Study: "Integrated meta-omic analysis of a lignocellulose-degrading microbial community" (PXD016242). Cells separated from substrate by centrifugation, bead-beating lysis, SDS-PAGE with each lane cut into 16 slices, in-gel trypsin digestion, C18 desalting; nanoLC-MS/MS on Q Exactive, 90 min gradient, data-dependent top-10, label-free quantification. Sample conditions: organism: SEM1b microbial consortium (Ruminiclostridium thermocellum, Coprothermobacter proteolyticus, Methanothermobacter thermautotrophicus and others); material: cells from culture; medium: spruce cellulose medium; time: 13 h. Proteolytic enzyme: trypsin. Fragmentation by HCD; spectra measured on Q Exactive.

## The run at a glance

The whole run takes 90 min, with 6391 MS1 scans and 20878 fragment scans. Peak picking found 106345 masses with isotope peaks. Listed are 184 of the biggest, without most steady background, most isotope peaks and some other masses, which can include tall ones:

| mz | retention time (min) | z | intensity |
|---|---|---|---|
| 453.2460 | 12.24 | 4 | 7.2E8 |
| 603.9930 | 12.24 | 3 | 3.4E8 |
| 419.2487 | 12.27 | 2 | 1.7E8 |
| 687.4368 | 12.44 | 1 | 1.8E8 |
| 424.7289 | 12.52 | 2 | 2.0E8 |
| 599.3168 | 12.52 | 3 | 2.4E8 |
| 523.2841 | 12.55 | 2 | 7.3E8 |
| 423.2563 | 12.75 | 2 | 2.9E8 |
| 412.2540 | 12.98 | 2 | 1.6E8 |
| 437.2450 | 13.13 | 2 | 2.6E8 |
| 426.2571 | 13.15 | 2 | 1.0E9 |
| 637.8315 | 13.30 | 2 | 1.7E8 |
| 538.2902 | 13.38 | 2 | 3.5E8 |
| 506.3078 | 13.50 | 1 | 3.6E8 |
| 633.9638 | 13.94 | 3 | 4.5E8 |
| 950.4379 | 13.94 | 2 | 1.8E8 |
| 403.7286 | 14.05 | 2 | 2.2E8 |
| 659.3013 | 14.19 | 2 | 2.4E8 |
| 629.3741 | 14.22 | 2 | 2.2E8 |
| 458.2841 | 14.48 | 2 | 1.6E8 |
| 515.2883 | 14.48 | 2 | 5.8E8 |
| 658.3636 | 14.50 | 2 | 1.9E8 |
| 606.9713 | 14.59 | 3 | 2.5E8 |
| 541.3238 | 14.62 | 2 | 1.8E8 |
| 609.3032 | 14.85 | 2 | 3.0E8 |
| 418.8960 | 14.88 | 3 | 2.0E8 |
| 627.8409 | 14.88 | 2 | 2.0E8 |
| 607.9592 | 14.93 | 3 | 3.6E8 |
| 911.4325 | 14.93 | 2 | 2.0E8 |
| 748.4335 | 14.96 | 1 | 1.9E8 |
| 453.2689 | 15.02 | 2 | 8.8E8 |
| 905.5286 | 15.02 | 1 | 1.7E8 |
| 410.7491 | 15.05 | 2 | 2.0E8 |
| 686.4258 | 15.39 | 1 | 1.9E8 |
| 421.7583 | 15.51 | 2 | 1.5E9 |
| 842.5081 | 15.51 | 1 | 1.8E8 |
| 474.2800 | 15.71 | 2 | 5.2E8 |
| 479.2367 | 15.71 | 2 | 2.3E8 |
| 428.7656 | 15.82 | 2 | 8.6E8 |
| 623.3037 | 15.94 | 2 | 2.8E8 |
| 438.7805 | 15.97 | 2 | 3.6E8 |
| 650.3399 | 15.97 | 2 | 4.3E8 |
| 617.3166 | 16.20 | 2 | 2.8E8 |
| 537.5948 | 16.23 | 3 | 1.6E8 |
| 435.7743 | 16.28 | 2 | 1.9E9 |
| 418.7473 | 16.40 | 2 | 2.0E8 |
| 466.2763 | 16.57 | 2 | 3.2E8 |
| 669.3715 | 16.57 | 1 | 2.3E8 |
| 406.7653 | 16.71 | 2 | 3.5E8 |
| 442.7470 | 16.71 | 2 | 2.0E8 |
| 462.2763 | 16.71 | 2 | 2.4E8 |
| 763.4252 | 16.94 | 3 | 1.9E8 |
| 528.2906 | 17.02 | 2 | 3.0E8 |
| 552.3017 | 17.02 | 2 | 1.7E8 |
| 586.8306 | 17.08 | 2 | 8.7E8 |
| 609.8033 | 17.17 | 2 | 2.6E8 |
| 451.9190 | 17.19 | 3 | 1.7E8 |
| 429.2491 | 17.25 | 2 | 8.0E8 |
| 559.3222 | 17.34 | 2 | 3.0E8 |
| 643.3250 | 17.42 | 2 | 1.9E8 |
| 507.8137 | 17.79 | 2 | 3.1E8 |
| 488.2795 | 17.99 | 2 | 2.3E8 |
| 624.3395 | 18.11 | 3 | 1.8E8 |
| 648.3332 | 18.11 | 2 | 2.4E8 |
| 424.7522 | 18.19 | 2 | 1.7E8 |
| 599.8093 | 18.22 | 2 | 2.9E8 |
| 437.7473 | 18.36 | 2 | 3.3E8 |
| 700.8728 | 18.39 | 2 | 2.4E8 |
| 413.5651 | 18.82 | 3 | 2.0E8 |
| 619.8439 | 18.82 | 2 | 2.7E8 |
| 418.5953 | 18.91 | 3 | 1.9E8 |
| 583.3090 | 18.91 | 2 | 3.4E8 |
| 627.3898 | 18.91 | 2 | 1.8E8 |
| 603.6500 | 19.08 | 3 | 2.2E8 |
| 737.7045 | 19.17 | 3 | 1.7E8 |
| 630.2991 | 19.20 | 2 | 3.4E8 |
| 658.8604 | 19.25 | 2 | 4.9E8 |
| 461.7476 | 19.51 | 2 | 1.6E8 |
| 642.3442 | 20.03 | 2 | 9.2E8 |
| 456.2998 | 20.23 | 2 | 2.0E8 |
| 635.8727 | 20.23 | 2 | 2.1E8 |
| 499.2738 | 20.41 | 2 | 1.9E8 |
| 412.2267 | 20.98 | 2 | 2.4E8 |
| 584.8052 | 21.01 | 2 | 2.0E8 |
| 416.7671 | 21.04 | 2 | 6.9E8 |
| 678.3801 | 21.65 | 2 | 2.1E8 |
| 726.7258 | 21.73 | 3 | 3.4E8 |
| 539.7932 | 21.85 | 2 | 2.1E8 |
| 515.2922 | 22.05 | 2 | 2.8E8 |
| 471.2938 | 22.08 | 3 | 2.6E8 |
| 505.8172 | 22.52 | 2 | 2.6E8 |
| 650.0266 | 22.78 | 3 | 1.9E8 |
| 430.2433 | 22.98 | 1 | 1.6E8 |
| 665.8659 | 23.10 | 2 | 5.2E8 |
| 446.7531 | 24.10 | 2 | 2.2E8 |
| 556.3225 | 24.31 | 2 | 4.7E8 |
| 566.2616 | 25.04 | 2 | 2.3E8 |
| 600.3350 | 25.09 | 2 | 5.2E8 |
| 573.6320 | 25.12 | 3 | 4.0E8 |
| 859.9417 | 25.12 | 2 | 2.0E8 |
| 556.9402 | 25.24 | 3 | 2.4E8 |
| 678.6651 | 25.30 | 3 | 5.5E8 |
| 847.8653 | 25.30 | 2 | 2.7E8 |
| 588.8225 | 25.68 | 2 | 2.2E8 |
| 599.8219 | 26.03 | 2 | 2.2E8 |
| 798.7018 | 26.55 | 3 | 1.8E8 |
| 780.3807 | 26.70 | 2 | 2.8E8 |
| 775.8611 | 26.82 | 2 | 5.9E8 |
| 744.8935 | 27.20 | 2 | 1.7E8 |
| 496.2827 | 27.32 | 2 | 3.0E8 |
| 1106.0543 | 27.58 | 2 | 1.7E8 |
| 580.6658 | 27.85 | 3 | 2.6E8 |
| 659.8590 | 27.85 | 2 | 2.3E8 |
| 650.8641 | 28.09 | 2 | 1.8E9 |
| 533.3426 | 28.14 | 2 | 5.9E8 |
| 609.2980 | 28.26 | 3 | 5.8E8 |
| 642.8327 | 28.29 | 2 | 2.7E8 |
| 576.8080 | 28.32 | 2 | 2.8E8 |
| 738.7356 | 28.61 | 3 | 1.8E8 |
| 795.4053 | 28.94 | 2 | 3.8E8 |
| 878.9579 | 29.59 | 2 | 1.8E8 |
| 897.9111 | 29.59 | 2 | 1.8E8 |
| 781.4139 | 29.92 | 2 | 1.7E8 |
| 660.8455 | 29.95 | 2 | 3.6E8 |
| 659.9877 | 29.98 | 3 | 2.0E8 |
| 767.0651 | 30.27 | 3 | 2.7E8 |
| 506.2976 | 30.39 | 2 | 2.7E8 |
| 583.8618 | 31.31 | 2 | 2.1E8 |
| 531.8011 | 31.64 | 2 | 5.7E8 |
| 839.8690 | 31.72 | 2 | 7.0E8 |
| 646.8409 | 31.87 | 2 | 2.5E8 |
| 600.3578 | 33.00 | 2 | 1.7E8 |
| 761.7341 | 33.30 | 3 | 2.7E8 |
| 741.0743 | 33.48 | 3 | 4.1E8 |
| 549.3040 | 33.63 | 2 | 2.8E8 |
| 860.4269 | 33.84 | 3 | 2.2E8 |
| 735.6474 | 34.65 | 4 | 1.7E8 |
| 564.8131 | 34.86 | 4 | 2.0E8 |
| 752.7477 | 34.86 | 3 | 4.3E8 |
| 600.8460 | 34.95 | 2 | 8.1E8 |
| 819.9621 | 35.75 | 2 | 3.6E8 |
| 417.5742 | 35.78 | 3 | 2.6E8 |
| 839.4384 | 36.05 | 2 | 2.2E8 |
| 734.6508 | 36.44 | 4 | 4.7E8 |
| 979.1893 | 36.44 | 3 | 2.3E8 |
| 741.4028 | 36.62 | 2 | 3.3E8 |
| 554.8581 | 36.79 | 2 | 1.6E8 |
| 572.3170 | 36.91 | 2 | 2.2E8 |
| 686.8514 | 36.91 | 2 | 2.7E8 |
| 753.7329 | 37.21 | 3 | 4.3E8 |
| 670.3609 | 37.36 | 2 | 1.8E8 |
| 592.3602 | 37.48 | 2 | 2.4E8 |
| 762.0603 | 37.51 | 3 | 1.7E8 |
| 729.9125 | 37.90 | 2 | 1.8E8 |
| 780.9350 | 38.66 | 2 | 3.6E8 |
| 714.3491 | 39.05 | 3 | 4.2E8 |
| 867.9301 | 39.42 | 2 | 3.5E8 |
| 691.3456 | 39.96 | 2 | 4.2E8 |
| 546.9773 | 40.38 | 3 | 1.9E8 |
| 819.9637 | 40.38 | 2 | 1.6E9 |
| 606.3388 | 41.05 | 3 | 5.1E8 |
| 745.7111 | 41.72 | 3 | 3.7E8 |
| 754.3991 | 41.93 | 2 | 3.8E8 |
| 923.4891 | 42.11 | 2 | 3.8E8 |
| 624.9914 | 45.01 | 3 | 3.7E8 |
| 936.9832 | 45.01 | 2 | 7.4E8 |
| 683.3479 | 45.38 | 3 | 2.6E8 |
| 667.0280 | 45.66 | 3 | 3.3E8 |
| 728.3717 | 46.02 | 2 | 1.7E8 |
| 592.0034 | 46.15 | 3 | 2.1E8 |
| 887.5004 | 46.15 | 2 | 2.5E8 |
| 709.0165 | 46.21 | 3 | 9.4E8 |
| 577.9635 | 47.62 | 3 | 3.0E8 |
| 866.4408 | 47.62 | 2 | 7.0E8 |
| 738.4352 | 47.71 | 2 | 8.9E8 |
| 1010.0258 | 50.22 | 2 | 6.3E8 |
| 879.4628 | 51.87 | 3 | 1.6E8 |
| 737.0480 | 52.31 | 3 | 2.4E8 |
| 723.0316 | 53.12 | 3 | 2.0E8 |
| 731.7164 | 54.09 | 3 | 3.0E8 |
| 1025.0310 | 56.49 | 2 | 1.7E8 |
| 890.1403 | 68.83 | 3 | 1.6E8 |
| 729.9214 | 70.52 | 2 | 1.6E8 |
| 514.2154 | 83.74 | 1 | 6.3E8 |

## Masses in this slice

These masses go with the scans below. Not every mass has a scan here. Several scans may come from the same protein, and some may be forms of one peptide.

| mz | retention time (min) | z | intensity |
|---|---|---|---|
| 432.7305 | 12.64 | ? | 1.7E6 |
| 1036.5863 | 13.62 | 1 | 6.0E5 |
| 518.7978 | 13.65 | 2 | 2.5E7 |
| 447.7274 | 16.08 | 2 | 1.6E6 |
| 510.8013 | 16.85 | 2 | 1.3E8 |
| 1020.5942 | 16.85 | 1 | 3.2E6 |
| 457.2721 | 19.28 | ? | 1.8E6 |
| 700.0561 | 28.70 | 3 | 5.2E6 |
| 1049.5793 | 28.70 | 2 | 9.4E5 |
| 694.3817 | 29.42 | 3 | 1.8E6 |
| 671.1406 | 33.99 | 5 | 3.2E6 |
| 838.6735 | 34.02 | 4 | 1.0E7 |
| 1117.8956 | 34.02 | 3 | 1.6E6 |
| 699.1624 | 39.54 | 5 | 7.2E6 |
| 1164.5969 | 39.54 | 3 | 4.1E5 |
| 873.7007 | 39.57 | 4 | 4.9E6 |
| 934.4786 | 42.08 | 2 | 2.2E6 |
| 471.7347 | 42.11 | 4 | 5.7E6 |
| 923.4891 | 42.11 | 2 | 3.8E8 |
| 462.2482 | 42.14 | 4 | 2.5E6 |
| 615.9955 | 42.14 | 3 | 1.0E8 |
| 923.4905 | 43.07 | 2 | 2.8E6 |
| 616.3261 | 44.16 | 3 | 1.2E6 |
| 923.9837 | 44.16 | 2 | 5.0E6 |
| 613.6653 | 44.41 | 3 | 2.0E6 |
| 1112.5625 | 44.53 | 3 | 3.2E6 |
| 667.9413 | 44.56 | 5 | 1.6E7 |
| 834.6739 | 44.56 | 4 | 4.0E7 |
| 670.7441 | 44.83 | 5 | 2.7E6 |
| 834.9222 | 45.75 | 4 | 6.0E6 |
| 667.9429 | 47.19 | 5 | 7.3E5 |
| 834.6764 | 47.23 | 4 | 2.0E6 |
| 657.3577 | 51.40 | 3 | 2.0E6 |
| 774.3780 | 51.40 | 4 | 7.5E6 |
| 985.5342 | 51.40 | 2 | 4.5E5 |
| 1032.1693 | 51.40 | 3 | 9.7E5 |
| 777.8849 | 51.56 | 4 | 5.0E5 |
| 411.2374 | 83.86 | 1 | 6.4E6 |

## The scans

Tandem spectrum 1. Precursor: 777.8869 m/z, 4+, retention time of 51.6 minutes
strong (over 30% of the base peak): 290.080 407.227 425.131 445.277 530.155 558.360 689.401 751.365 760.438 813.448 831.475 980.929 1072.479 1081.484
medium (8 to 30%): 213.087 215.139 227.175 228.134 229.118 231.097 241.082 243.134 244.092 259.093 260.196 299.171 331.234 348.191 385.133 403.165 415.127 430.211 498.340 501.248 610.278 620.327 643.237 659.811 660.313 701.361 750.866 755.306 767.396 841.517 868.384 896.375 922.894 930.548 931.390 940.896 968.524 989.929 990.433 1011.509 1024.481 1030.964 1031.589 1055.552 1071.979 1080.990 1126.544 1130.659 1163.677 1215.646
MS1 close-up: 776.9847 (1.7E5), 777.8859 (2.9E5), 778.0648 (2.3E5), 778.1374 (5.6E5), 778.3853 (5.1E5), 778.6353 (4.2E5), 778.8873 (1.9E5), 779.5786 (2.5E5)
Assignment: unassigned

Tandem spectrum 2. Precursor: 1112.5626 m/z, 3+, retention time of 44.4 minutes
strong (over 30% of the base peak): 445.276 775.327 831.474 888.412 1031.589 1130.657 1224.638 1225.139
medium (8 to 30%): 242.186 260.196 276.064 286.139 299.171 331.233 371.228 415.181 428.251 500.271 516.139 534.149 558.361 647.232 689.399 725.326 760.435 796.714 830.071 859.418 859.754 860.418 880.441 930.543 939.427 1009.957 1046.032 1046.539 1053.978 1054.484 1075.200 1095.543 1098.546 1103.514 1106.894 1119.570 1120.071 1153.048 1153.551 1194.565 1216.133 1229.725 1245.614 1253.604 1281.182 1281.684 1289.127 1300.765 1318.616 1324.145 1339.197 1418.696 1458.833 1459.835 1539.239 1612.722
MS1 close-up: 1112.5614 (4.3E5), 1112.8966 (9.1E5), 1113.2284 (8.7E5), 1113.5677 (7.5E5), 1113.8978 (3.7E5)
Assignment: LKEEC(cam)DIPIFHDDQHGTAVVTVAAMINALK
P(correct): 99%
Lower-ranked matches: none
Protein: Malic protein NAD-binding protein (Cthe_0344, A3DCA3, Acetivibrio thermocellus)
Fragment ions:
y23++ M+1	1225.139
y23++	1224.638
b7	888.412
b6	775.327
y4	445.276
y10	1031.589
y11	1130.657
y8	831.474
y15 M+1	1459.835
y15	1458.833
a7	860.418
b2	242.186
b3	371.228
y24++ M+1	1281.684
b20++ M+1	1153.551
y5	558.361
b19++	1103.514
y3	331.233
y20++ M+1	1046.539
y7	760.435
b18++ M+1	1054.484
y12	1229.725
y2	260.196
y21++ M+1	1120.071
y23-NH3++	1216.133
y6	689.399
y13	1300.765
y9	930.543
b20++	1153.048
internal-INA	299.171
y26++	1418.696
b13	1612.722
p-NH3+++	1106.894
internal-C(cam)D	276.064
b15++	939.427
y28-NH3++	1539.239
y21++	1119.570
y24++	1281.182
b18++	1053.978
b9	1098.546
b4	500.271
b10	1245.614
internal-PIFHDD	725.326
internal-EEC(cam)D	534.149
y4-NH3	428.251
b24++	1324.145
y20++	1046.032
b21-H2O++	1194.565

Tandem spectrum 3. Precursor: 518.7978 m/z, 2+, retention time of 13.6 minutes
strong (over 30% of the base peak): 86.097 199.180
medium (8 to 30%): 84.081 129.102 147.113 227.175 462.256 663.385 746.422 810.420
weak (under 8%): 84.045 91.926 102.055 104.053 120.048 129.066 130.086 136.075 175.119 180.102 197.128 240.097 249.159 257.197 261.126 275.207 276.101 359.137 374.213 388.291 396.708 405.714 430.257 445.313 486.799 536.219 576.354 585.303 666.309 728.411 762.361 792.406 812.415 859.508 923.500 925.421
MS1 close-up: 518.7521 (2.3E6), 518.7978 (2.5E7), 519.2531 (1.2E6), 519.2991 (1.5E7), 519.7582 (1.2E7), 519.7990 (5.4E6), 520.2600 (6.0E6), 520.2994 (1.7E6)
Assignment: LLM(ox)SMGLKK
P(correct): 99%
Lower-ranked matches: none
Protein: Malic protein NAD-binding protein (Cthe_0344, A3DCA3, Acetivibrio thermocellus)
Fragment ions:
imm L/I	86.097
a2	199.180
y1-H2O	129.102
y7	810.420
b2	227.175
y7-CH4SO	746.422
y6	663.385
y1	147.113
y8++	462.256
imm K-NH3	84.081
y2	275.207
y1-NH3	130.086
y7++	405.714
p-CH4SO++	486.799
y4	445.313
y8-CH4SO++	430.257
y8	923.500
y8-CH4SO	859.508
y5	576.354
b3	374.213
internal-SMG	276.101
internal-LM(ox)	261.126
y7-H2O++	396.708
y7-H2O	792.406
y3	388.291
y2-H2O	257.197
imm M	104.053
b6-CH4SO	585.303

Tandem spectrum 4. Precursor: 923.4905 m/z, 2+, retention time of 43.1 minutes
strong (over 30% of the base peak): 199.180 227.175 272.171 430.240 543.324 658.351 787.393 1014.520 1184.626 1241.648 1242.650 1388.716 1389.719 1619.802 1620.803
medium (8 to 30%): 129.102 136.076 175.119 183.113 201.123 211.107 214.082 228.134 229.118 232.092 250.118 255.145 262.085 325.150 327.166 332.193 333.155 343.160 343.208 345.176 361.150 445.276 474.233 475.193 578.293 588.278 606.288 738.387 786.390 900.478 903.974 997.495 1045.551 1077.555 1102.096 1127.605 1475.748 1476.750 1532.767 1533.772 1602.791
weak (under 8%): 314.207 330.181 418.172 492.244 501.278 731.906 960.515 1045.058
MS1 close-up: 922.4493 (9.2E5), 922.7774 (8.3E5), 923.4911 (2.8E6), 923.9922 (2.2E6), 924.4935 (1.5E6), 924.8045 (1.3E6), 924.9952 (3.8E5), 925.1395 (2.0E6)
Assignment: LISGSFGGINLEDISAPR
P(correct): 95%
Lower-ranked matches: LLSGSFGGINLEDISAPR, probability 5%
Protein: Malic protein NAD-binding protein (Cthe_0344, A3DCA3, Acetivibrio thermocellus)
Fragment ions, assuming the first:
a2	199.180
y12 M+1	1242.650
y12	1241.648
y9	1014.520
y5	543.324
y16 M+1	1620.803
y2	272.171
y16	1619.802
y13 M+1	1389.719
y4	430.240
y7	787.393
b2	227.175
y11	1184.626
y13	1388.716
y6	658.351
y8	900.478
y3	343.208
internal-IS	201.123
y10	1127.605
internal-SGS	232.092
y15 M+1	1533.772
y2-NH3	255.145
y14 M+1	1476.750
y1	175.119
y15	1532.767
internal-IS-H2O	183.113
y14	1475.748
internal-IN	228.134
internal-SGS-H2O	214.082
internal-ISGS	345.176
y9-NH3	997.495
internal-DI	229.118
b3	314.207

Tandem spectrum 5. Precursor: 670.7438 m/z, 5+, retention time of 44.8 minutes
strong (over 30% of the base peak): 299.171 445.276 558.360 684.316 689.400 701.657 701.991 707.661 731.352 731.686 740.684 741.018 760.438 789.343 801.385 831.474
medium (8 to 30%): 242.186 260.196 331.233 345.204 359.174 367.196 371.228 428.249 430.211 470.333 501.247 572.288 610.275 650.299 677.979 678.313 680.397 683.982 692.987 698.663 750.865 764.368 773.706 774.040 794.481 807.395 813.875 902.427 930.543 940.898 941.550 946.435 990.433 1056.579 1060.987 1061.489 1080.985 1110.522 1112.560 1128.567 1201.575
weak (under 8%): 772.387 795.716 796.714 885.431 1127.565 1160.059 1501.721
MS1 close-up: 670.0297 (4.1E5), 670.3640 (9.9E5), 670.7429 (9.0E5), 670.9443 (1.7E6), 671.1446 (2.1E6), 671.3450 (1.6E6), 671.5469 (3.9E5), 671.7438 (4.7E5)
Assignment: no peptide assigned

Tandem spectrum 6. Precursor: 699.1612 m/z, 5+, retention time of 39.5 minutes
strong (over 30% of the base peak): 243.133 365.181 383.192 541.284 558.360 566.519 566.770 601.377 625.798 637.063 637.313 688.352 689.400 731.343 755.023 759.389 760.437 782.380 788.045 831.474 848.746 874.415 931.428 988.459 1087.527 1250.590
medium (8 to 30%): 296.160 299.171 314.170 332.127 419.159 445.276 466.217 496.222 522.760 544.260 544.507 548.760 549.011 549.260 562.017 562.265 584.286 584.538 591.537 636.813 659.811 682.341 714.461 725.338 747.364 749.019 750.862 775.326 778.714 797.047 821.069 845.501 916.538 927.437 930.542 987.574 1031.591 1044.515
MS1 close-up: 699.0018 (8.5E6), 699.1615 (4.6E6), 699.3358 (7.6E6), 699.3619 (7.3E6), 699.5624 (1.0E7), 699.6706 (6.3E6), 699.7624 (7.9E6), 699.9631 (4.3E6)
Compared with scan 2, this peptide measures about 156.10 Da heavier. Shared peaks include scan 2's y4, y5, y6, y7, y8, y9 and y10. Moved by the same mass: that scan's b6 to 931.428 (b7 here), b7 to 1044.515 (b8 here).
Assignment: RLKEEC(cam)DIPIFHDDQHGTAVVTVAAMINALK
P(correct): 90%
Lower-ranked matches: none
Protein: Malic protein NAD-binding protein (Cthe_0344, A3DCA3, Acetivibrio thermocellus)
Fragment ions:
y8	831.474
b19+++	755.023
y7	760.437
b20+++	788.045
y6	689.400
y5	558.360
b7	931.428
b18+++	731.343
y4	445.276
y10	1031.591
b7++	466.217
y9	930.542
b8	1044.515
b8++	522.760
b21+++	821.069
internal-INA	299.171
Likely interfering peptide: ELASMAEIYVNDAFGTAHR (3+), giving b2 243.133, b3 314.170, y5 541.284, y6 688.352, y7 759.389, y8 874.415, y9 988.459, y10 1087.527, y11 1250.590

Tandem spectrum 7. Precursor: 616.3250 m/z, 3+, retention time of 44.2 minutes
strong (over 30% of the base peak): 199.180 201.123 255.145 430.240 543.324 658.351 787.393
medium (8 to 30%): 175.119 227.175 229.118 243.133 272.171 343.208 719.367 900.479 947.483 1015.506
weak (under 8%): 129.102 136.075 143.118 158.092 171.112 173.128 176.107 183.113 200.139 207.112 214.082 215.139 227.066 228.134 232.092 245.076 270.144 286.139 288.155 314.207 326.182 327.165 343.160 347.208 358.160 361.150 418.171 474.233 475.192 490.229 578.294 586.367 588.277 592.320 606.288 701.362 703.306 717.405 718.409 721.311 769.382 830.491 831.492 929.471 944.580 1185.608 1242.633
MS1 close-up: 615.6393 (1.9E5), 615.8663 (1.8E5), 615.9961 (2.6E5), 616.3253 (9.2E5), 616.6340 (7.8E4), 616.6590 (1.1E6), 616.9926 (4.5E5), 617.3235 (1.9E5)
Against scan 4, the neutral mass is about 0.99 Da heavier. Recurring here: scan 4's y1, y2, y3, y4, y5, y6, y7 and y8. Shifted by that mass: that scan's y9 to 1015.506, y11 to 1185.608, y12 to 1242.633.
Assignment: LISGSFGGIN(deam)LEDISAPR
P(correct): 85%
Lower-ranked matches: LLSGSFGGIN(deam)LEDISAPR, probability 15%
Protein: Malic protein NAD-binding protein (Cthe_0344, A3DCA3, Acetivibrio thermocellus)
Fragment ions, assuming the first:
y4	430.240
y6	658.351
y5	543.324
a2	199.180
y7	787.393
internal-IS	201.123
y2-NH3	255.145
y3	343.208
y2	272.171
y9	1015.506
y1	175.119
b2	227.175
internal-IN(deam)	229.118
y8	900.479
b10	947.483
b8	719.367
internal-LE	243.133
internal-GI-CO	143.118
y7-H2O	769.382
internal-GGIN(deam)	343.160
internal-N(deam)LE	358.160
internal-LE-CO	215.139
y12	1242.633
y4-NH3++	207.112
b8-H2O	701.362
internal-IS-H2O	183.113
internal-GGI	228.134
internal-ED	245.076
internal-SGS	232.092
internal-ED-H2O	227.066
y1-NH3	158.092
y11	1185.608
internal-SGS-H2O	214.082
internal-GIN(deam)	286.139
internal-IS-CO	173.128
y3-NH3	326.182
internal-GI	171.112
b3	314.207
b10-H2O	929.471

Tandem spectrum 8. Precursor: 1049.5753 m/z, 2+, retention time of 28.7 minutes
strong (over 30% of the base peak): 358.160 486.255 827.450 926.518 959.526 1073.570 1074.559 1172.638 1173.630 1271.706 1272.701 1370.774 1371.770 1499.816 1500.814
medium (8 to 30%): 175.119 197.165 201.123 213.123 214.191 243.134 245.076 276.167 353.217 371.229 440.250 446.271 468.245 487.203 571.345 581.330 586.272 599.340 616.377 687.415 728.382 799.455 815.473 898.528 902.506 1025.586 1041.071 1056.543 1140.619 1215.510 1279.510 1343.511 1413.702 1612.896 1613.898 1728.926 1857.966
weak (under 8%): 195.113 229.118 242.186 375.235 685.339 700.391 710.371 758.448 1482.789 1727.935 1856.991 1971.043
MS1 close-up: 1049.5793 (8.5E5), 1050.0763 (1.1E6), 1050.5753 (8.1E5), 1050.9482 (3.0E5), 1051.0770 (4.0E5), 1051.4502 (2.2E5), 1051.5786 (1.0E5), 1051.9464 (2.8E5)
Assignment: KIEDIEVVVNGSGAAGIAVTR
P(correct): 99%
Lower-ranked matches: none
Protein: Malic protein NAD-binding protein (Cthe_0344, A3DCA3, Acetivibrio thermocellus)
Fragment ions:
y11	959.526
y13	1172.638
y14	1271.706
y12	1073.570
y15 M+1	1371.770
b7	827.450
b8	926.518
b4	486.255
y16	1499.816
y15	1370.774
internal-IED	358.160
b5	599.340
b6	728.382
b9	1025.586
a5	571.345
b3	371.229
y4	446.271
a7	799.455
internal-EDIE	487.203
y9	815.473
y1	175.119
b4-H2O	468.245
y10	902.506
y6	616.377
internal-VT	201.123
internal-ED	245.076
y17	1612.896
y2	276.167
b3-H2O	353.217
b5-H2O	581.330
p-NH3++	1041.071
internal-IE	243.134
a8	898.528
a2	214.191
y7	687.415
y12-NH3	1056.543
internal-DI	229.118
a6	700.391
y18	1727.935
b15	1482.789
y3	375.235
b6-H2O	710.371
b2	242.186
y8	758.448

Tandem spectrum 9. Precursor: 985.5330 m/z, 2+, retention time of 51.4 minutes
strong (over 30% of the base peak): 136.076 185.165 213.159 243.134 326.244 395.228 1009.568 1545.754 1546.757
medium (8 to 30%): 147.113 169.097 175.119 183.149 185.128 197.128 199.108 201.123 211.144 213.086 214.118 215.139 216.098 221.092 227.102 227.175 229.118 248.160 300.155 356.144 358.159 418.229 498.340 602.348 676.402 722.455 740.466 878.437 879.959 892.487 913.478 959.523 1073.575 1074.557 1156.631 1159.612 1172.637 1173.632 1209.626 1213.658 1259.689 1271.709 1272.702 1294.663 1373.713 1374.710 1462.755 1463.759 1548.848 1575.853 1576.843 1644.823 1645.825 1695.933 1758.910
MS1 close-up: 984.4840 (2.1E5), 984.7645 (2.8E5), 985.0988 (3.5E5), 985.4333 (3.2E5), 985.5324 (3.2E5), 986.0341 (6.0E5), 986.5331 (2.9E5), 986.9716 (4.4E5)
Compared with scan 8, the neutral mass is about 128.08 Da lighter. Recurring here: that scan's y1, y11, y12, y13 and y14.
Assignment: IEDIEVVVNGSGAAGIAVTR
P(correct): 90%
Lower-ranked matches: none
Protein: Malic protein NAD-binding protein (Cthe_0344, A3DCA3, Acetivibrio thermocellus)
Fragment ions:
b2	243.134
y1	175.119
a2	215.139
y11	959.523
b3	358.159
y13	1172.637
y12	1073.575
y14	1271.709

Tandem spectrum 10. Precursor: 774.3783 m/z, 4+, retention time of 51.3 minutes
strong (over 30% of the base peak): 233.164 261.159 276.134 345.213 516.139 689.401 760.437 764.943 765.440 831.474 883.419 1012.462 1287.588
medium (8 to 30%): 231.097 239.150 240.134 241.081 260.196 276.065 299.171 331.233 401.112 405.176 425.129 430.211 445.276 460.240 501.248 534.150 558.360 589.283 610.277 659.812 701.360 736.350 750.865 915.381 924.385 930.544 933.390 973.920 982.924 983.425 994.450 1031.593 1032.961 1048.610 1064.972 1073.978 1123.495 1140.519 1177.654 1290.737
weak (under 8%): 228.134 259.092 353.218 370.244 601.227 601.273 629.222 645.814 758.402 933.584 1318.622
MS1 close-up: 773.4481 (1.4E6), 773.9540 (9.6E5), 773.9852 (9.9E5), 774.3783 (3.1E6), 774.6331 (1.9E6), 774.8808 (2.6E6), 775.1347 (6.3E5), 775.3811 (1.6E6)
Against scan 2, this peptide measures about 241.18 Da lighter. The peaks in common include that scan's y3, y4, y5, y6, y7, y8, y9 and y10. Shifted by that mass, divided by the ion's charge: scan 2's b4 to 259.092 (b2 here), b6 to 534.150 (b4 here), b18++ to 933.390 (b16++ here), b19++ to 982.924 (b17++ here).
Assignment: EEC(cam)DIPIFHDDQHGTAVVTVAAMINALK
P(correct): 90%
Lower-ranked matches: none
Protein: Malic protein NAD-binding protein (Cthe_0344, A3DCA3, Acetivibrio thermocellus)
Fragment ions:
y8	831.474
y7	760.437
b4-H2O	516.139
y6	689.401
y5	558.360
y4	445.276
b9-H2O	1123.495
b19-H2O++	1073.978
b17-H2O++	973.920
b16-H2O++	924.385
y9	930.544
b2-H2O	241.081
y10	1031.593
b3-H2O	401.112
b17++ M+1	983.425
a2	231.097
y2	260.196
internal-INA	299.171
b4	534.150
b17++	982.924
y3	331.233
b16++	933.390
internal-AMIN	430.211
b5-H2O	629.222
b2	259.092

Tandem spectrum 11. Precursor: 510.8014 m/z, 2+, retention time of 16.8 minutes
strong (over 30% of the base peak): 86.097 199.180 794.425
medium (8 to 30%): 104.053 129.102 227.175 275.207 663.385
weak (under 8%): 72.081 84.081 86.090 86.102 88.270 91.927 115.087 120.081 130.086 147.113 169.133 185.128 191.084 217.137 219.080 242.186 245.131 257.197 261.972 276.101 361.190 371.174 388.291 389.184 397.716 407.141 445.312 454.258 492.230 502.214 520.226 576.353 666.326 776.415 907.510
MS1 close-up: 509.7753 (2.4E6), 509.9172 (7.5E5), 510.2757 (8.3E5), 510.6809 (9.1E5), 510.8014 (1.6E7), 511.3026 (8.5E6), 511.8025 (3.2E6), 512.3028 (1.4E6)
Against scan 3, this peptide measures about 15.99 Da lighter. Shared peaks include that scan's b2, y1, y2, y3, y4, y5 and y6. Shifted by that mass, divided by the ion's charge: scan 3's y7 to 794.425, y7++ to 397.716, y8 to 907.510, y8++ to 454.258.
Assignment: LLMSMGLKK
P(correct): 99%
Lower-ranked matches: none
Protein: Malic protein NAD-binding protein (Cthe_0344, A3DCA3, Acetivibrio thermocellus)
Fragment ions:
imm L/I	86.097
a2	199.180
y7	794.425
b2	227.175
y1-H2O	129.102
y6	663.385
imm M	104.053
y2	275.207
y8	907.510
imm K-NH3	84.081
y1	147.113
y4	445.312
y5	576.353
internal-LM-CO	217.137
internal-SMG	276.101
internal-MSMG	407.141
y7++	397.716
internal-SMGL	389.184
y8++	454.258
y1-NH3	130.086
internal-LK	242.186
internal-MS	219.080
y7-H2O	776.415
y2-H2O	257.197
internal-MS-CO	191.084
y3	388.291
internal-LM	245.131

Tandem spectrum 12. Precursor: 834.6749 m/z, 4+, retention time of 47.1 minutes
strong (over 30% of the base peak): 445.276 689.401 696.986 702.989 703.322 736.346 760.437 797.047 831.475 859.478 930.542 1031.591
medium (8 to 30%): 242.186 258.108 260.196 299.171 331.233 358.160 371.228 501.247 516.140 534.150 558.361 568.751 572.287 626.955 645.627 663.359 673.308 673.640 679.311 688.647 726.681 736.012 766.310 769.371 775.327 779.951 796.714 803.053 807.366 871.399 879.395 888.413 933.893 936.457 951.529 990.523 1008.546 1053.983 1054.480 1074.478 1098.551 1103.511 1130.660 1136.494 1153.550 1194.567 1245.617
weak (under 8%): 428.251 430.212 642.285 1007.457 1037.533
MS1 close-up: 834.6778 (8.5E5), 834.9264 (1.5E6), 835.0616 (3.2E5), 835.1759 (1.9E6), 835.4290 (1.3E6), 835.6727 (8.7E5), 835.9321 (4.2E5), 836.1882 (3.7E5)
Same neutral mass as scan 2, at another charge, but 3 min later. The peaks in common include scan 2's y4, y5, y6, y7, y8, y9, y10 and y11.
Assignment: LKEEC(cam)DIPIFHDDQHGTAVVTVAAMINALK
P(correct): 99%
Lower-ranked matches: none
Protein: Malic protein NAD-binding protein (Cthe_0344, A3DCA3, Acetivibrio thermocellus)
Fragment ions:
y8	831.475
b18+++ M+1	703.322
y7	760.437
y10	1031.591
b18+++	702.989
b19+++ M+1	736.346
y4	445.276
y6	689.401
y9	930.542
y11	1130.660
b2	242.186
b7	888.413
b6	775.327
b17+++	679.311
y5	558.361
b19+++	736.012
b18++ M+1	1054.480
b3	371.228
b19++	1103.511
internal-INA	299.171
y3	331.233
b21-H2O++	1194.567
b10	1245.617
b18++	1053.983
internal-EEC(cam)D	534.150
b9	1098.551
b16+++	645.627
y2	260.196
y4-NH3	428.251
b5-H2O	642.285
internal-AMIN	430.212
Likely interfering peptide: HADNNVDIQEFMVMPVGAVNFR (3+), giving y6 663.359, b7 766.310, y8 859.478, b8 879.395, y9 990.523, b9 1007.457, b10 1136.494

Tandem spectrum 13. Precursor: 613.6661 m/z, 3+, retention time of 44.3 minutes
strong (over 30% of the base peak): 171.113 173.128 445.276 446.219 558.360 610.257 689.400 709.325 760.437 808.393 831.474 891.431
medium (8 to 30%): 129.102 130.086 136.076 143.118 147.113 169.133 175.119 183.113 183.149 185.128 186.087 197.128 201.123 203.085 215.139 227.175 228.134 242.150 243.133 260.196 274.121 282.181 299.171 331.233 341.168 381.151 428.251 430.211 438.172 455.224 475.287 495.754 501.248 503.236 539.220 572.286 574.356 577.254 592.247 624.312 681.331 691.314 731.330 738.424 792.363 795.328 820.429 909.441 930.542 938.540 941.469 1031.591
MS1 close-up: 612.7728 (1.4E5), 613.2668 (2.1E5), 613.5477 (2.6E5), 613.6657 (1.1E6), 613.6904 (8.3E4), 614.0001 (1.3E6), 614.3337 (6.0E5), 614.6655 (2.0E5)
Relative to scan 10, this peptide measures about 1255.51 Da lighter. Shared peaks include that scan's y3, y4, y5, y6, y7, y8, y9 and y10.
Assignment: DQHGTAVVTVAAMINALK
P(correct): 99%
Lower-ranked matches: none
Protein: Malic protein NAD-binding protein (Cthe_0344, A3DCA3, Acetivibrio thermocellus)
Fragment ions:
b7	709.325
y8	831.474
b9-H2O	891.431
y7	760.437
b6	610.257
internal-VT-CO	173.128
y6	689.400
b9-H2O++	446.219
b8	808.393
y4	445.276
y5	558.360
internal-AV	171.113
b9	909.441
internal-INA	299.171
internal-VT	201.123
internal-VT-H2O	183.113
y1	147.113
b6-H2O	592.247
y1-H2O	129.102
y2	260.196
y3	331.233
y9	930.542
b9++	455.224
internal-AV-CO	143.118
internal-AMIN	430.211
b5	539.220
y10	1031.591
internal-IN	228.134
b3	381.151
b10-H2O++	495.754
internal-NA	186.087
y1-NH3	130.086
b4	438.172
internal-AM	203.085
a7	681.331
internal-AAM	274.121
internal-VAA	242.150
y4-NH3	428.251
internal-AL	185.128
b7-H2O	691.314

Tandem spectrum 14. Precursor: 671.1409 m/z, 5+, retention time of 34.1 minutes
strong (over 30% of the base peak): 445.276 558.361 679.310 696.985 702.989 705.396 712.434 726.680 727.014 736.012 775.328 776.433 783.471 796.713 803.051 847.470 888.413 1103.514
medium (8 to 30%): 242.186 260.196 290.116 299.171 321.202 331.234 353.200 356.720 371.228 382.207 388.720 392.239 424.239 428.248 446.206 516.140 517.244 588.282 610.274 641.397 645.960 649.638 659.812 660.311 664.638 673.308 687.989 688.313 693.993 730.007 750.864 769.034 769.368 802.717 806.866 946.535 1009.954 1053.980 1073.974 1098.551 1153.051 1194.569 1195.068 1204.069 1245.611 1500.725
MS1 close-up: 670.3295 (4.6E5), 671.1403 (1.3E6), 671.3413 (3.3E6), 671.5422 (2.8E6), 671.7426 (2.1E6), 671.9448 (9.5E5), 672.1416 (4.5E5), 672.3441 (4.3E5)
Against scan 12, this peptide measures about 16.00 Da heavier. Recurring here: that scan's b18++, b18+++, b19++, b19+++, y2, y3, y4 and y5. Moved by the same mass: that scan's y6 to 705.396, y7 to 776.433, y8 to 847.470, y9 to 946.535.
Assignment: LKEEC(cam)DIPIFHDDQHGTAVVTVAAM(ox)INALK
P(correct): 99%
Lower-ranked matches: none
Protein: Malic protein NAD-binding protein (Cthe_0344, A3DCA3, Acetivibrio thermocellus)
Fragment ions:
b18+++	702.989
y7	776.433
y8	847.470
y5	558.361
b19+++	736.012
y6	705.396
y7-CH4SO	712.434
y4	445.276
y8-CH4SO	783.471
b17+++	679.310
b6	775.328
b7	888.413
b21+++ M+1	803.051
b19++	1103.514
b20+++ M+1	769.368
b2	242.186
y6-CH4SO	641.397
internal-INA	299.171
b21-NH3++	1195.068
b18++	1053.980
b20+++	769.034
y7++	388.720
y2	260.196
y3	331.234
b3	371.228
b21+++	802.717
y8++	424.239
y7-CH4SO++	356.720
internal-AM(ox)IN	446.206
y6++	353.200
b9	1098.551
b21-H2O++	1194.569
y4-NH3	428.248
b13++	806.866
y8-CH4SO++	392.239
y9	946.535
b10	1245.611
y6-CH4SO++	321.202
internal-AAM(ox)	290.116
b17-NH3++	1009.954
b20++	1153.051

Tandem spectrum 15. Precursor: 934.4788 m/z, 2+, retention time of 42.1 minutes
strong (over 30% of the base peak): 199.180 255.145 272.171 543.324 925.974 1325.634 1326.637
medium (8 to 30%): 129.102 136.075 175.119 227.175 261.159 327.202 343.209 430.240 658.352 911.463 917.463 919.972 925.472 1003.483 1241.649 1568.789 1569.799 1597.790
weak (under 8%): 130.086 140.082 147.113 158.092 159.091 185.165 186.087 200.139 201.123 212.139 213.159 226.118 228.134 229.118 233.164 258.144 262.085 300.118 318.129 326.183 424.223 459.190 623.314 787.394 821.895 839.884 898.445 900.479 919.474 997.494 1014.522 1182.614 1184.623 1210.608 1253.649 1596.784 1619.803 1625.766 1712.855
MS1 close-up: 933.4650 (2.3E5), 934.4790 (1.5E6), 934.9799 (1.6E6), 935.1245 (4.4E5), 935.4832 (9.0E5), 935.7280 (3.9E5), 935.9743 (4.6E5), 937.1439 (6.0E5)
Assignment: unknown

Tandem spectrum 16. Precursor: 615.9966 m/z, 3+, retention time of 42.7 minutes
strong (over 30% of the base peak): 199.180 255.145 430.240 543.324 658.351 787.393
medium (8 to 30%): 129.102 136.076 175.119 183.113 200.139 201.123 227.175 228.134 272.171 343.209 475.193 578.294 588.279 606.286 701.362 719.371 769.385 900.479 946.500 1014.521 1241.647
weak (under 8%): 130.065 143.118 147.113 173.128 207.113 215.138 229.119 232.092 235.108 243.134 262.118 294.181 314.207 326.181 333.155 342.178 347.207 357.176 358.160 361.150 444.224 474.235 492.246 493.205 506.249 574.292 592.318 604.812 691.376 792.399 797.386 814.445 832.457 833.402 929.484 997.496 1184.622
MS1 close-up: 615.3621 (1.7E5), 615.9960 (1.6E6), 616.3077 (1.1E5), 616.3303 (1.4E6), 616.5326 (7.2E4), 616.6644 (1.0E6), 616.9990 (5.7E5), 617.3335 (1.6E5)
Same neutral mass as scan 4, at another charge and at about the same time. The peaks in common include scan 4's y4, y5, y6, y7, y8, y9, y11 and y12.
Assignment: LISGSFGGINLEDISAPR
P(correct): 95%
Lower-ranked matches: LLSGSFGGINLEDISAPR, probability 5%
Protein: Malic protein NAD-binding protein (Cthe_0344, A3DCA3, Acetivibrio thermocellus)
Fragment ions, assuming the first:
y4	430.240
y6	658.351
a2	199.180
y5	543.324
y7	787.393
y2-NH3	255.145
y2	272.171
y3	343.209
y9	1014.521
internal-IS	201.123
b2	227.175
y8	900.479
internal-IN-CO	200.139
y1	175.119
internal-IN	228.134
b8	719.371
y7-H2O	769.385
b8-H2O	701.362
y12	1241.647
b10	946.500
internal-IS-H2O	183.113
internal-LE	243.134
internal-DI	229.119
internal-LE-CO	215.138
internal-SGS	232.092
internal-LED	358.160
b9	832.457
internal-IS-CO	173.128
y4-NH3++	207.113
y11	1184.622
y9-NH3	997.496
b9-H2O	814.445
internal-NLE	357.176
internal-GGIN	342.178
internal-FGG	262.118
b3	314.207
y3-NH3	326.181
internal-SF	235.108
a8	691.376

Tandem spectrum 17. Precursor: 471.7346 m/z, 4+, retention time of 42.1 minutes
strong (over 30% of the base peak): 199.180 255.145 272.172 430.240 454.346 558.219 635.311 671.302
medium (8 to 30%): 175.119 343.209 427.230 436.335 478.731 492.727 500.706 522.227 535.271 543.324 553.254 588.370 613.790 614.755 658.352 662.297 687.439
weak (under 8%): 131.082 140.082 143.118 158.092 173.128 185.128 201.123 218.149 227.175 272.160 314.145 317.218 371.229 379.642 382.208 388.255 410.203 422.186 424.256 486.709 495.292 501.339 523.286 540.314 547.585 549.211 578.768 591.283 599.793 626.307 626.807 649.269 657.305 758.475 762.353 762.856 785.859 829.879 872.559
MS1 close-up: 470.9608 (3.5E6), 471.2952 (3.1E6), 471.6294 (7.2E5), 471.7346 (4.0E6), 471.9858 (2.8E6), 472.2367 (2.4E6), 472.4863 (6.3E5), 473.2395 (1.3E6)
Relative to scan 16, this peptide measures about 37.94 Da heavier. The peaks in common include scan 16's b2, y1, y2, y3, y4, y5 and y6.
Assignment: LISGSFGGINLEDISAPR with a calcium ion in place of two protons (+37.947 Da) (unlocalised)
P(correct): 75%
Lower-ranked matches: LLSGSFGGINLEDISAPR with a calcium ion in place of two protons (+37.947 Da); the site is not settled, probability 10%
Protein: Malic protein NAD-binding protein (Cthe_0344, A3DCA3, Acetivibrio thermocellus)
Fragment ions, assuming the first:
y4	430.240
y2	272.172
a2	199.180
y2-NH3	255.145
y3	343.209
y1	175.119
y5	543.324
y6	658.352
b2	227.175
y1-NH3	158.092
b4	371.229
internal-ISA	272.160
y15++	785.859

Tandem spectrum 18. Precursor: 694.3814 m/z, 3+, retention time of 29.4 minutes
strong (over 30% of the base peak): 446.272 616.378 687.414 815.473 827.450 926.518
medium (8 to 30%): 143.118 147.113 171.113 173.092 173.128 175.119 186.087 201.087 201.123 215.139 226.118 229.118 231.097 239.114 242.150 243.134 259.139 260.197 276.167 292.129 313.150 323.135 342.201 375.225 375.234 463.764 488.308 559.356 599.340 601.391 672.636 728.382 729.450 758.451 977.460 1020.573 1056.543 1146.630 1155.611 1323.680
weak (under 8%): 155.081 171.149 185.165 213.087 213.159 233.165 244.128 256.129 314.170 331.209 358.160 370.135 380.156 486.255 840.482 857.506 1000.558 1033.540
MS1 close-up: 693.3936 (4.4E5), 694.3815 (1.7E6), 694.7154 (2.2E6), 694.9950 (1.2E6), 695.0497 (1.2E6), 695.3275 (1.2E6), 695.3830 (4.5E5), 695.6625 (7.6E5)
Relative to scan 8, the neutral mass is about 17.01 Da lighter. Shared peaks include that scan's y1, y2, y3, y4, y6, y7, y8 and y9. Moved by the same mass: scan 8's y12 to 1056.543, y13 to 1155.611.
Assignment: KIEDIEVVVN(-nh3)GSGAAGIAVTR
P(correct): 70%
Lower-ranked matches: none
Protein: Malic protein NAD-binding protein (Cthe_0344, A3DCA3, Acetivibrio thermocellus), if the peptide is right
Fragment ions:
y6	616.378
y7	687.414
y4	446.272
b8	926.518
b7	827.450
y9	815.473
y12	1056.543
y1	175.119
b6	728.382
y13	1155.611
y5	559.356
internal-VT	201.123
y2	276.167
y8	758.451
internal-DI	229.118
y3	375.234
internal-AGI	242.150
internal-IE	243.134
b5	599.340
internal-IEV	342.201
b13	1323.680
b8++	463.764
internal-GI	171.113
internal-IE-CO	215.139
y2-NH3	259.139
internal-GI-CO	143.118
internal-VT-CO	173.128
b4	486.255
internal-IED	358.160

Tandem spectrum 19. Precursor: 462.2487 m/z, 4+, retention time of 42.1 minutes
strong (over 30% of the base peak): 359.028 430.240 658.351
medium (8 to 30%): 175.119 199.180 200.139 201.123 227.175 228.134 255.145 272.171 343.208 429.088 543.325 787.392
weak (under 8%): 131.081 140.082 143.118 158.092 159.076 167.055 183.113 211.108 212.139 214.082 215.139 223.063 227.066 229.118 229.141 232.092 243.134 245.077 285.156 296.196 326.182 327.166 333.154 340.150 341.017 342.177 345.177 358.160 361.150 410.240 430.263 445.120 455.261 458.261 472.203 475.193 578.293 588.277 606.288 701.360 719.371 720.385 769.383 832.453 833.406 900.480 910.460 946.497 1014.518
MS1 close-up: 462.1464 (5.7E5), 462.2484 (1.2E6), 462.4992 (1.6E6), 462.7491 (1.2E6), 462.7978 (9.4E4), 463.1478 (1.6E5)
The same neutral mass as scan 4, at another charge. The peaks in common include scan 4's y2, y3, y4, y5, y6, y7, y8 and y9.
Assignment: LISGSFGGINLEDISAPR
P(correct): 95%
Lower-ranked matches: LLSGSFGGINLEDISAPR, probability 5%
Protein: Malic protein NAD-binding protein (Cthe_0344, A3DCA3, Acetivibrio thermocellus)
Fragment ions, assuming the first:
y4	430.240
y6	658.351
a2	199.180
y2-NH3	255.145
y2	272.171
y5	543.325
y3	343.208
y1	175.119
internal-IN-CO	200.139
internal-IS	201.123
internal-IN	228.134
y7	787.392
b2	227.175
b8	719.371
internal-IS-H2O	183.113
b8-H2O	701.360
internal-ISGS	345.177
internal-LED	358.160
internal-SGS	232.092
b5	458.261
b10	946.497
internal-SA-CO	131.081
y1-NH3	158.092
internal-GGIN	342.177
internal-GIN	285.156
internal-LE	243.134
internal-LED-H2O	340.150
a5	430.263
internal-LE-CO	215.139
y7-H2O	769.383
internal-ED-H2O	227.066
y9	1014.518
y8	900.480
internal-SGS-H2O	214.082
internal-DI	229.118
y3-NH3	326.182
internal-NLED	472.203
b9	832.453
b3-H2O	296.196
internal-ED	245.077
internal-SA	159.076

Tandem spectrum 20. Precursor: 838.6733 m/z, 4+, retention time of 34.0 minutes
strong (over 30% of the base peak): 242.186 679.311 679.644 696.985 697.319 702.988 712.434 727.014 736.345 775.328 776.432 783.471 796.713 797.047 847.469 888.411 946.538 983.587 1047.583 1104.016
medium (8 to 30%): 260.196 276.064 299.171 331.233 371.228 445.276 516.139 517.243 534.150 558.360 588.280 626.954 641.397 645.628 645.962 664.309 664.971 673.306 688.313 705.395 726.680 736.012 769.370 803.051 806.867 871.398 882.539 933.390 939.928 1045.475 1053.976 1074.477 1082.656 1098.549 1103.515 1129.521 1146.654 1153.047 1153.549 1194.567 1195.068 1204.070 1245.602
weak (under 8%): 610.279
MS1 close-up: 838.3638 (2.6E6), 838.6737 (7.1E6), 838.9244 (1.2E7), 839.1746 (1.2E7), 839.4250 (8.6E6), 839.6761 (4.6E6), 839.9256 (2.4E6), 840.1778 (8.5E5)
The same neutral mass as scan 14, in a different charge state and at about the same time. Shared peaks include that scan's y2, y3, y4, y5, y6, y7, y8 and y9.
Assignment: LKEEC(cam)DIPIFHDDQHGTAVVTVAAM(ox)INALK
P(correct): 99%
Lower-ranked matches: none
Protein: Malic protein NAD-binding protein (Cthe_0344, A3DCA3, Acetivibrio thermocellus)
Fragment ions:
y8	847.469
b18+++	702.988
y7	776.432
y8-CH4SO	783.471
y10	1047.583
b17+++ M+1	679.644
b19+++ M+1	736.345
b7	888.411
y9	946.538
b19++ M+1	1104.016
y7-CH4SO	712.434
b17+++	679.311
b6	775.328
y10-CH4SO	983.587
b2	242.186
y4	445.276
y5	558.360
b19+++	736.012
b21-NH3++	1195.068
y6	705.395
y11	1146.654
b19++	1103.515
y9-CH4SO	882.539
b16+++ M+1	645.962
b18++	1053.976
b3	371.228
b20++ M+1	1153.549
b21-H2O++	1194.567
y11-CH4SO	1082.656
b9	1098.549
b16+++	645.628
y6-CH4SO	641.397
y3	331.233
b20++	1153.047
internal-EEC(cam)D	534.150
internal-C(cam)D	276.064
b13++	806.867
internal-INA	299.171
b18-NH3++	1045.475
y2	260.196

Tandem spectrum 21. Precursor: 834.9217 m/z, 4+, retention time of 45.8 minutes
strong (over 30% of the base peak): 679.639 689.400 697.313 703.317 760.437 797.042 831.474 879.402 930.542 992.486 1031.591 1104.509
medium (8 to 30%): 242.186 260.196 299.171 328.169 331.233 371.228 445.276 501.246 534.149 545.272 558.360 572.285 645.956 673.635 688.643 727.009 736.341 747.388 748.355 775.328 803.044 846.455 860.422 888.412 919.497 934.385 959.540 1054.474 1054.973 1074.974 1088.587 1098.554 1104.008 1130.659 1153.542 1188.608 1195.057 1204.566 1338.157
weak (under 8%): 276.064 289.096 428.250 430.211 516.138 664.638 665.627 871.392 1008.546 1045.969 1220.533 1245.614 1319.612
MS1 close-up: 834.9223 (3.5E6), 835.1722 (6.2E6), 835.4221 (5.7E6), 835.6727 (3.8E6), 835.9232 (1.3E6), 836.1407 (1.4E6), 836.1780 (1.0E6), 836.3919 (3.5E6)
Compared with scan 12, this peptide measures about 0.99 Da heavier. Shared peaks include scan 12's y4, y5, y6, y7, y8, y9, y10 and y11. Moved by the same mass, divided by the ion's charge: scan 12's b16+++ to 645.956, b17+++ to 679.639, b18++ to 1054.474, b18+++ to 703.317, b19++ to 1104.008.
Assignment: LKEEC(cam)DIPIFHDDQ(deam)HGTAVVTVAAMINALK
P(correct): 90%
Lower-ranked matches: none
Protein: Malic protein NAD-binding protein (Cthe_0344, A3DCA3, Acetivibrio thermocellus)
Fragment ions:
y8	831.474
y7	760.437
b18+++	703.317
y10	1031.591
y6	689.400
y9	930.542
b17+++	679.639
b19++ M+1	1104.509
y4	445.276
b7	888.412
b19+++	736.341
y5	558.360
b6	775.328
b18++ M+1	1054.973
b2	242.186
y11	1130.659
b19++	1104.008
b21-H2O++	1195.057
b18++	1054.474
b3	371.228
internal-INA	299.171
b16+++	645.956
y3	331.233
b20++	1153.542
b9	1098.554
y2	260.196
b21+++	803.044
a7	860.422
internal-EEC(cam)D	534.149
internal-AMIN	430.211
y4-NH3	428.250
b10	1245.614
internal-C(cam)D	276.064
b14++	871.392

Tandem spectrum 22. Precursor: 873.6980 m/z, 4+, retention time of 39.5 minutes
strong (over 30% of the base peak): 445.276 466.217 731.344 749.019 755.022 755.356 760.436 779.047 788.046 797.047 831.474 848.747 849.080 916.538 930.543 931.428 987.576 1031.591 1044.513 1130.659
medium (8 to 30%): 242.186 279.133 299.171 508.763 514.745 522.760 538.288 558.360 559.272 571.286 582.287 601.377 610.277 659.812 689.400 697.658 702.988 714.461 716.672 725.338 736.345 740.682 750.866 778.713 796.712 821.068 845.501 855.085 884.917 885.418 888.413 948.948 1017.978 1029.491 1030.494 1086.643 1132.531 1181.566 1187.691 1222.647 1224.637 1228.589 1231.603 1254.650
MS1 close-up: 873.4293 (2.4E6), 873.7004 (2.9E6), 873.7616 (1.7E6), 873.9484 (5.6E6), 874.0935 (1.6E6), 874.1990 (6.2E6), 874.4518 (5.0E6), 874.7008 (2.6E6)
The same neutral mass as scan 6, in a different charge state and at about the same time. The peaks in common include scan 6's b21+++, y4, y5, y6, y7, y8, y9 and y10.
Assignment: RLKEEC(cam)DIPIFHDDQHGTAVVTVAAMINALK
P(correct): 99%
Lower-ranked matches: none
Protein: Malic protein NAD-binding protein (Cthe_0344, A3DCA3, Acetivibrio thermocellus)
Fragment ions:
y8	831.474
b7	931.428
b19+++ M+1	755.356
y10	1031.591
y7	760.436
b19+++	755.022
b8	1044.513
y11	1130.659
b7++	466.217
y9	930.543
b20+++	788.046
y4	445.276
b18+++	731.344
y6	689.400
y5	558.360
b8++	522.760
b14++ M+1	885.418
b9++	571.286
b17+++	697.658
internal-INA	299.171
b20++	1181.566
b10	1254.650
b21+++	821.068
b14++	884.917
b15++	948.948
y23++	1224.637
y2-H2O	242.186

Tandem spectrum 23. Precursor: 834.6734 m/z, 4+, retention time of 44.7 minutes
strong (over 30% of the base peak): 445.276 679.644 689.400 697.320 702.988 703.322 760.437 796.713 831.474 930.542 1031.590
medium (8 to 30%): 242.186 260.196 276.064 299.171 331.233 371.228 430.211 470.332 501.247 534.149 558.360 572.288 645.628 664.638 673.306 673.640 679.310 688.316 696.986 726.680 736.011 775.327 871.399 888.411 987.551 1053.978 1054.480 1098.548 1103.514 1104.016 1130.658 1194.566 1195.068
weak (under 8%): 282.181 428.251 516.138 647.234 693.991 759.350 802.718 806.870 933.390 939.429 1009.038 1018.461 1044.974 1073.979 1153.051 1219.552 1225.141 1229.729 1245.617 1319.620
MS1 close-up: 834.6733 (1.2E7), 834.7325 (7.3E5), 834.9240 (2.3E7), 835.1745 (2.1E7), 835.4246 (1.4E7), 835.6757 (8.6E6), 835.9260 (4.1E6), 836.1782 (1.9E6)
The same neutral mass as scan 2, at another charge and at about the same time. The peaks in common include that scan's y5, y6, y7, y8, y9, y10, y11 and y12.
Assignment: LKEEC(cam)DIPIFHDDQHGTAVVTVAAMINALK
P(correct): 99%
Lower-ranked matches: none
Protein: Malic protein NAD-binding protein (Cthe_0344, A3DCA3, Acetivibrio thermocellus)
Fragment ions:
y8	831.474
b18+++ M+1	703.322
y7	760.437
b18+++	702.988
y10	1031.590
b17+++ M+1	679.644
y6	689.400
y4	445.276
y9	930.542
y5	558.360
b19++ M+1	1104.016
b6	775.327
b7	888.411
b17+++	679.310
b18++ M+1	1054.480
b19+++	736.011
b2	242.186
y11	1130.658
b21-NH3++	1195.068
b19++	1103.514
b3	371.228
b18++	1053.978
internal-AMIN	430.211
internal-INA	299.171
b16+++	645.628
b21-H2O++	1194.566
y3	331.233
y2	260.196
internal-EEC(cam)D	534.149
b9	1098.548
internal-C(cam)D	276.064
b13++	806.870
b15++	939.429
b20++	1153.051
b10	1245.617
y12	1229.729
y4-NH3	428.251
b21+++	802.718
b18-H2O++	1044.974
b17++	1018.461

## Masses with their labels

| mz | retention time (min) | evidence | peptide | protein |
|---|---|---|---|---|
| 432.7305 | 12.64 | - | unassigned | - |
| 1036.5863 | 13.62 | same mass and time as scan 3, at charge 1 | LLM(ox)SMGLKK | Malic protein NAD-binding protein (A3DCA3) |
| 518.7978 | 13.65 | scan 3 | LLM(ox)SMGLKK | Malic protein NAD-binding protein (A3DCA3) |
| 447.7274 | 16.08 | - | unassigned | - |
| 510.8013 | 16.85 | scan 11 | LLMSMGLKK | Malic protein NAD-binding protein (A3DCA3) |
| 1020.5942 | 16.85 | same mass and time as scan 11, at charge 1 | LLMSMGLKK | Malic protein NAD-binding protein (A3DCA3) |
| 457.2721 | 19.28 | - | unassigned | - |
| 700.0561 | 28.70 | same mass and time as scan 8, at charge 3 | KIEDIEVVVNGSGAAGIAVTR | Malic protein NAD-binding protein (A3DCA3) |
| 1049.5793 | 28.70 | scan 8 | KIEDIEVVVNGSGAAGIAVTR | Malic protein NAD-binding protein (A3DCA3) |
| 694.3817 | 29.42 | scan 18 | KIEDIEVVVN(-nh3)GSGAAGIAVTR (uncertain) | Malic protein NAD-binding protein (A3DCA3), if the peptide is right |
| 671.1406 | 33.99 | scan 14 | LKEEC(cam)DIPIFHDDQHGTAVVTVAAM(ox)INALK | Malic protein NAD-binding protein (A3DCA3) |
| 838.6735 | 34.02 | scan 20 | LKEEC(cam)DIPIFHDDQHGTAVVTVAAM(ox)INALK | Malic protein NAD-binding protein (A3DCA3) |
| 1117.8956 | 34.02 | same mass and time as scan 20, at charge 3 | LKEEC(cam)DIPIFHDDQHGTAVVTVAAM(ox)INALK | Malic protein NAD-binding protein (A3DCA3) |
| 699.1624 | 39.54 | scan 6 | RLKEEC(cam)DIPIFHDDQHGTAVVTVAAMINALK | Malic protein NAD-binding protein (A3DCA3) |
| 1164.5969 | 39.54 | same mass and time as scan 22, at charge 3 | RLKEEC(cam)DIPIFHDDQHGTAVVTVAAMINALK | Malic protein NAD-binding protein (A3DCA3) |
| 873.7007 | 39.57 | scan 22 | RLKEEC(cam)DIPIFHDDQHGTAVVTVAAMINALK | Malic protein NAD-binding protein (A3DCA3) |
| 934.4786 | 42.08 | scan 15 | unassigned | - |
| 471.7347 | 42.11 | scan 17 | LISGSFGGINLEDISAPR with a calcium ion in place of two protons (+37.947 Da) (unlocalised) (I or L uncertain) | Malic protein NAD-binding protein (A3DCA3) |
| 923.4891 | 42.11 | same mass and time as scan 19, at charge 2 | LISGSFGGINLEDISAPR | Malic protein NAD-binding protein (A3DCA3) |
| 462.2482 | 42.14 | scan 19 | LISGSFGGINLEDISAPR | Malic protein NAD-binding protein (A3DCA3) |
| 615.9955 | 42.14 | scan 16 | LISGSFGGINLEDISAPR | Malic protein NAD-binding protein (A3DCA3) |
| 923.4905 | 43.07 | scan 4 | LISGSFGGINLEDISAPR | Malic protein NAD-binding protein (A3DCA3) |
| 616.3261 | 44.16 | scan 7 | LISGSFGGIN(deam)LEDISAPR | Malic protein NAD-binding protein (A3DCA3) |
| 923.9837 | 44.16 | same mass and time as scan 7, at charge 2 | LISGSFGGIN(deam)LEDISAPR | Malic protein NAD-binding protein (A3DCA3) |
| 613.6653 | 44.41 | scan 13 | DQHGTAVVTVAAMINALK | Malic protein NAD-binding protein (A3DCA3) |
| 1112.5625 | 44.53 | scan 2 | LKEEC(cam)DIPIFHDDQHGTAVVTVAAMINALK | Malic protein NAD-binding protein (A3DCA3) |
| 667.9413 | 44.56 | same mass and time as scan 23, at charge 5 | LKEEC(cam)DIPIFHDDQHGTAVVTVAAMINALK | Malic protein NAD-binding protein (A3DCA3) |
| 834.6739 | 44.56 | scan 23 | LKEEC(cam)DIPIFHDDQHGTAVVTVAAMINALK | Malic protein NAD-binding protein (A3DCA3) |
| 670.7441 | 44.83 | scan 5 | unassigned | - |
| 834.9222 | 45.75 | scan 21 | LKEEC(cam)DIPIFHDDQ(deam)HGTAVVTVAAMINALK | Malic protein NAD-binding protein (A3DCA3) |
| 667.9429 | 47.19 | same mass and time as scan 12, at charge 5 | LKEEC(cam)DIPIFHDDQHGTAVVTVAAMINALK | Malic protein NAD-binding protein (A3DCA3) |
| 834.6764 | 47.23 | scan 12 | LKEEC(cam)DIPIFHDDQHGTAVVTVAAMINALK | Malic protein NAD-binding protein (A3DCA3) |
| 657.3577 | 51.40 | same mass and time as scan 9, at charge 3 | IEDIEVVVNGSGAAGIAVTR | Malic protein NAD-binding protein (A3DCA3) |
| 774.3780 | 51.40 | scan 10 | EEC(cam)DIPIFHDDQHGTAVVTVAAMINALK | Malic protein NAD-binding protein (A3DCA3) |
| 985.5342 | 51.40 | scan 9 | IEDIEVVVNGSGAAGIAVTR | Malic protein NAD-binding protein (A3DCA3) |
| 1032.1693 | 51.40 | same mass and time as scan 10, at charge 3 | EEC(cam)DIPIFHDDQHGTAVVTVAAMINALK | Malic protein NAD-binding protein (A3DCA3) |
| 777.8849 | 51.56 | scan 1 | unassigned | - |
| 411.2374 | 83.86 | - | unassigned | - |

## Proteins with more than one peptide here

- Scans 2, 3, 4, 6, 7, 8, 9, 10, 11, 12, 13, 14, 16, 17, 19, 20, 21, 22 and 23: 8 peptides of Malic protein NAD-binding protein (Cthe_0344, A3DCA3, Acetivibrio thermocellus). These scans cover residues 122-139, 146-176 and 181-210 of its 390 residues. Scan 18 may belong here too.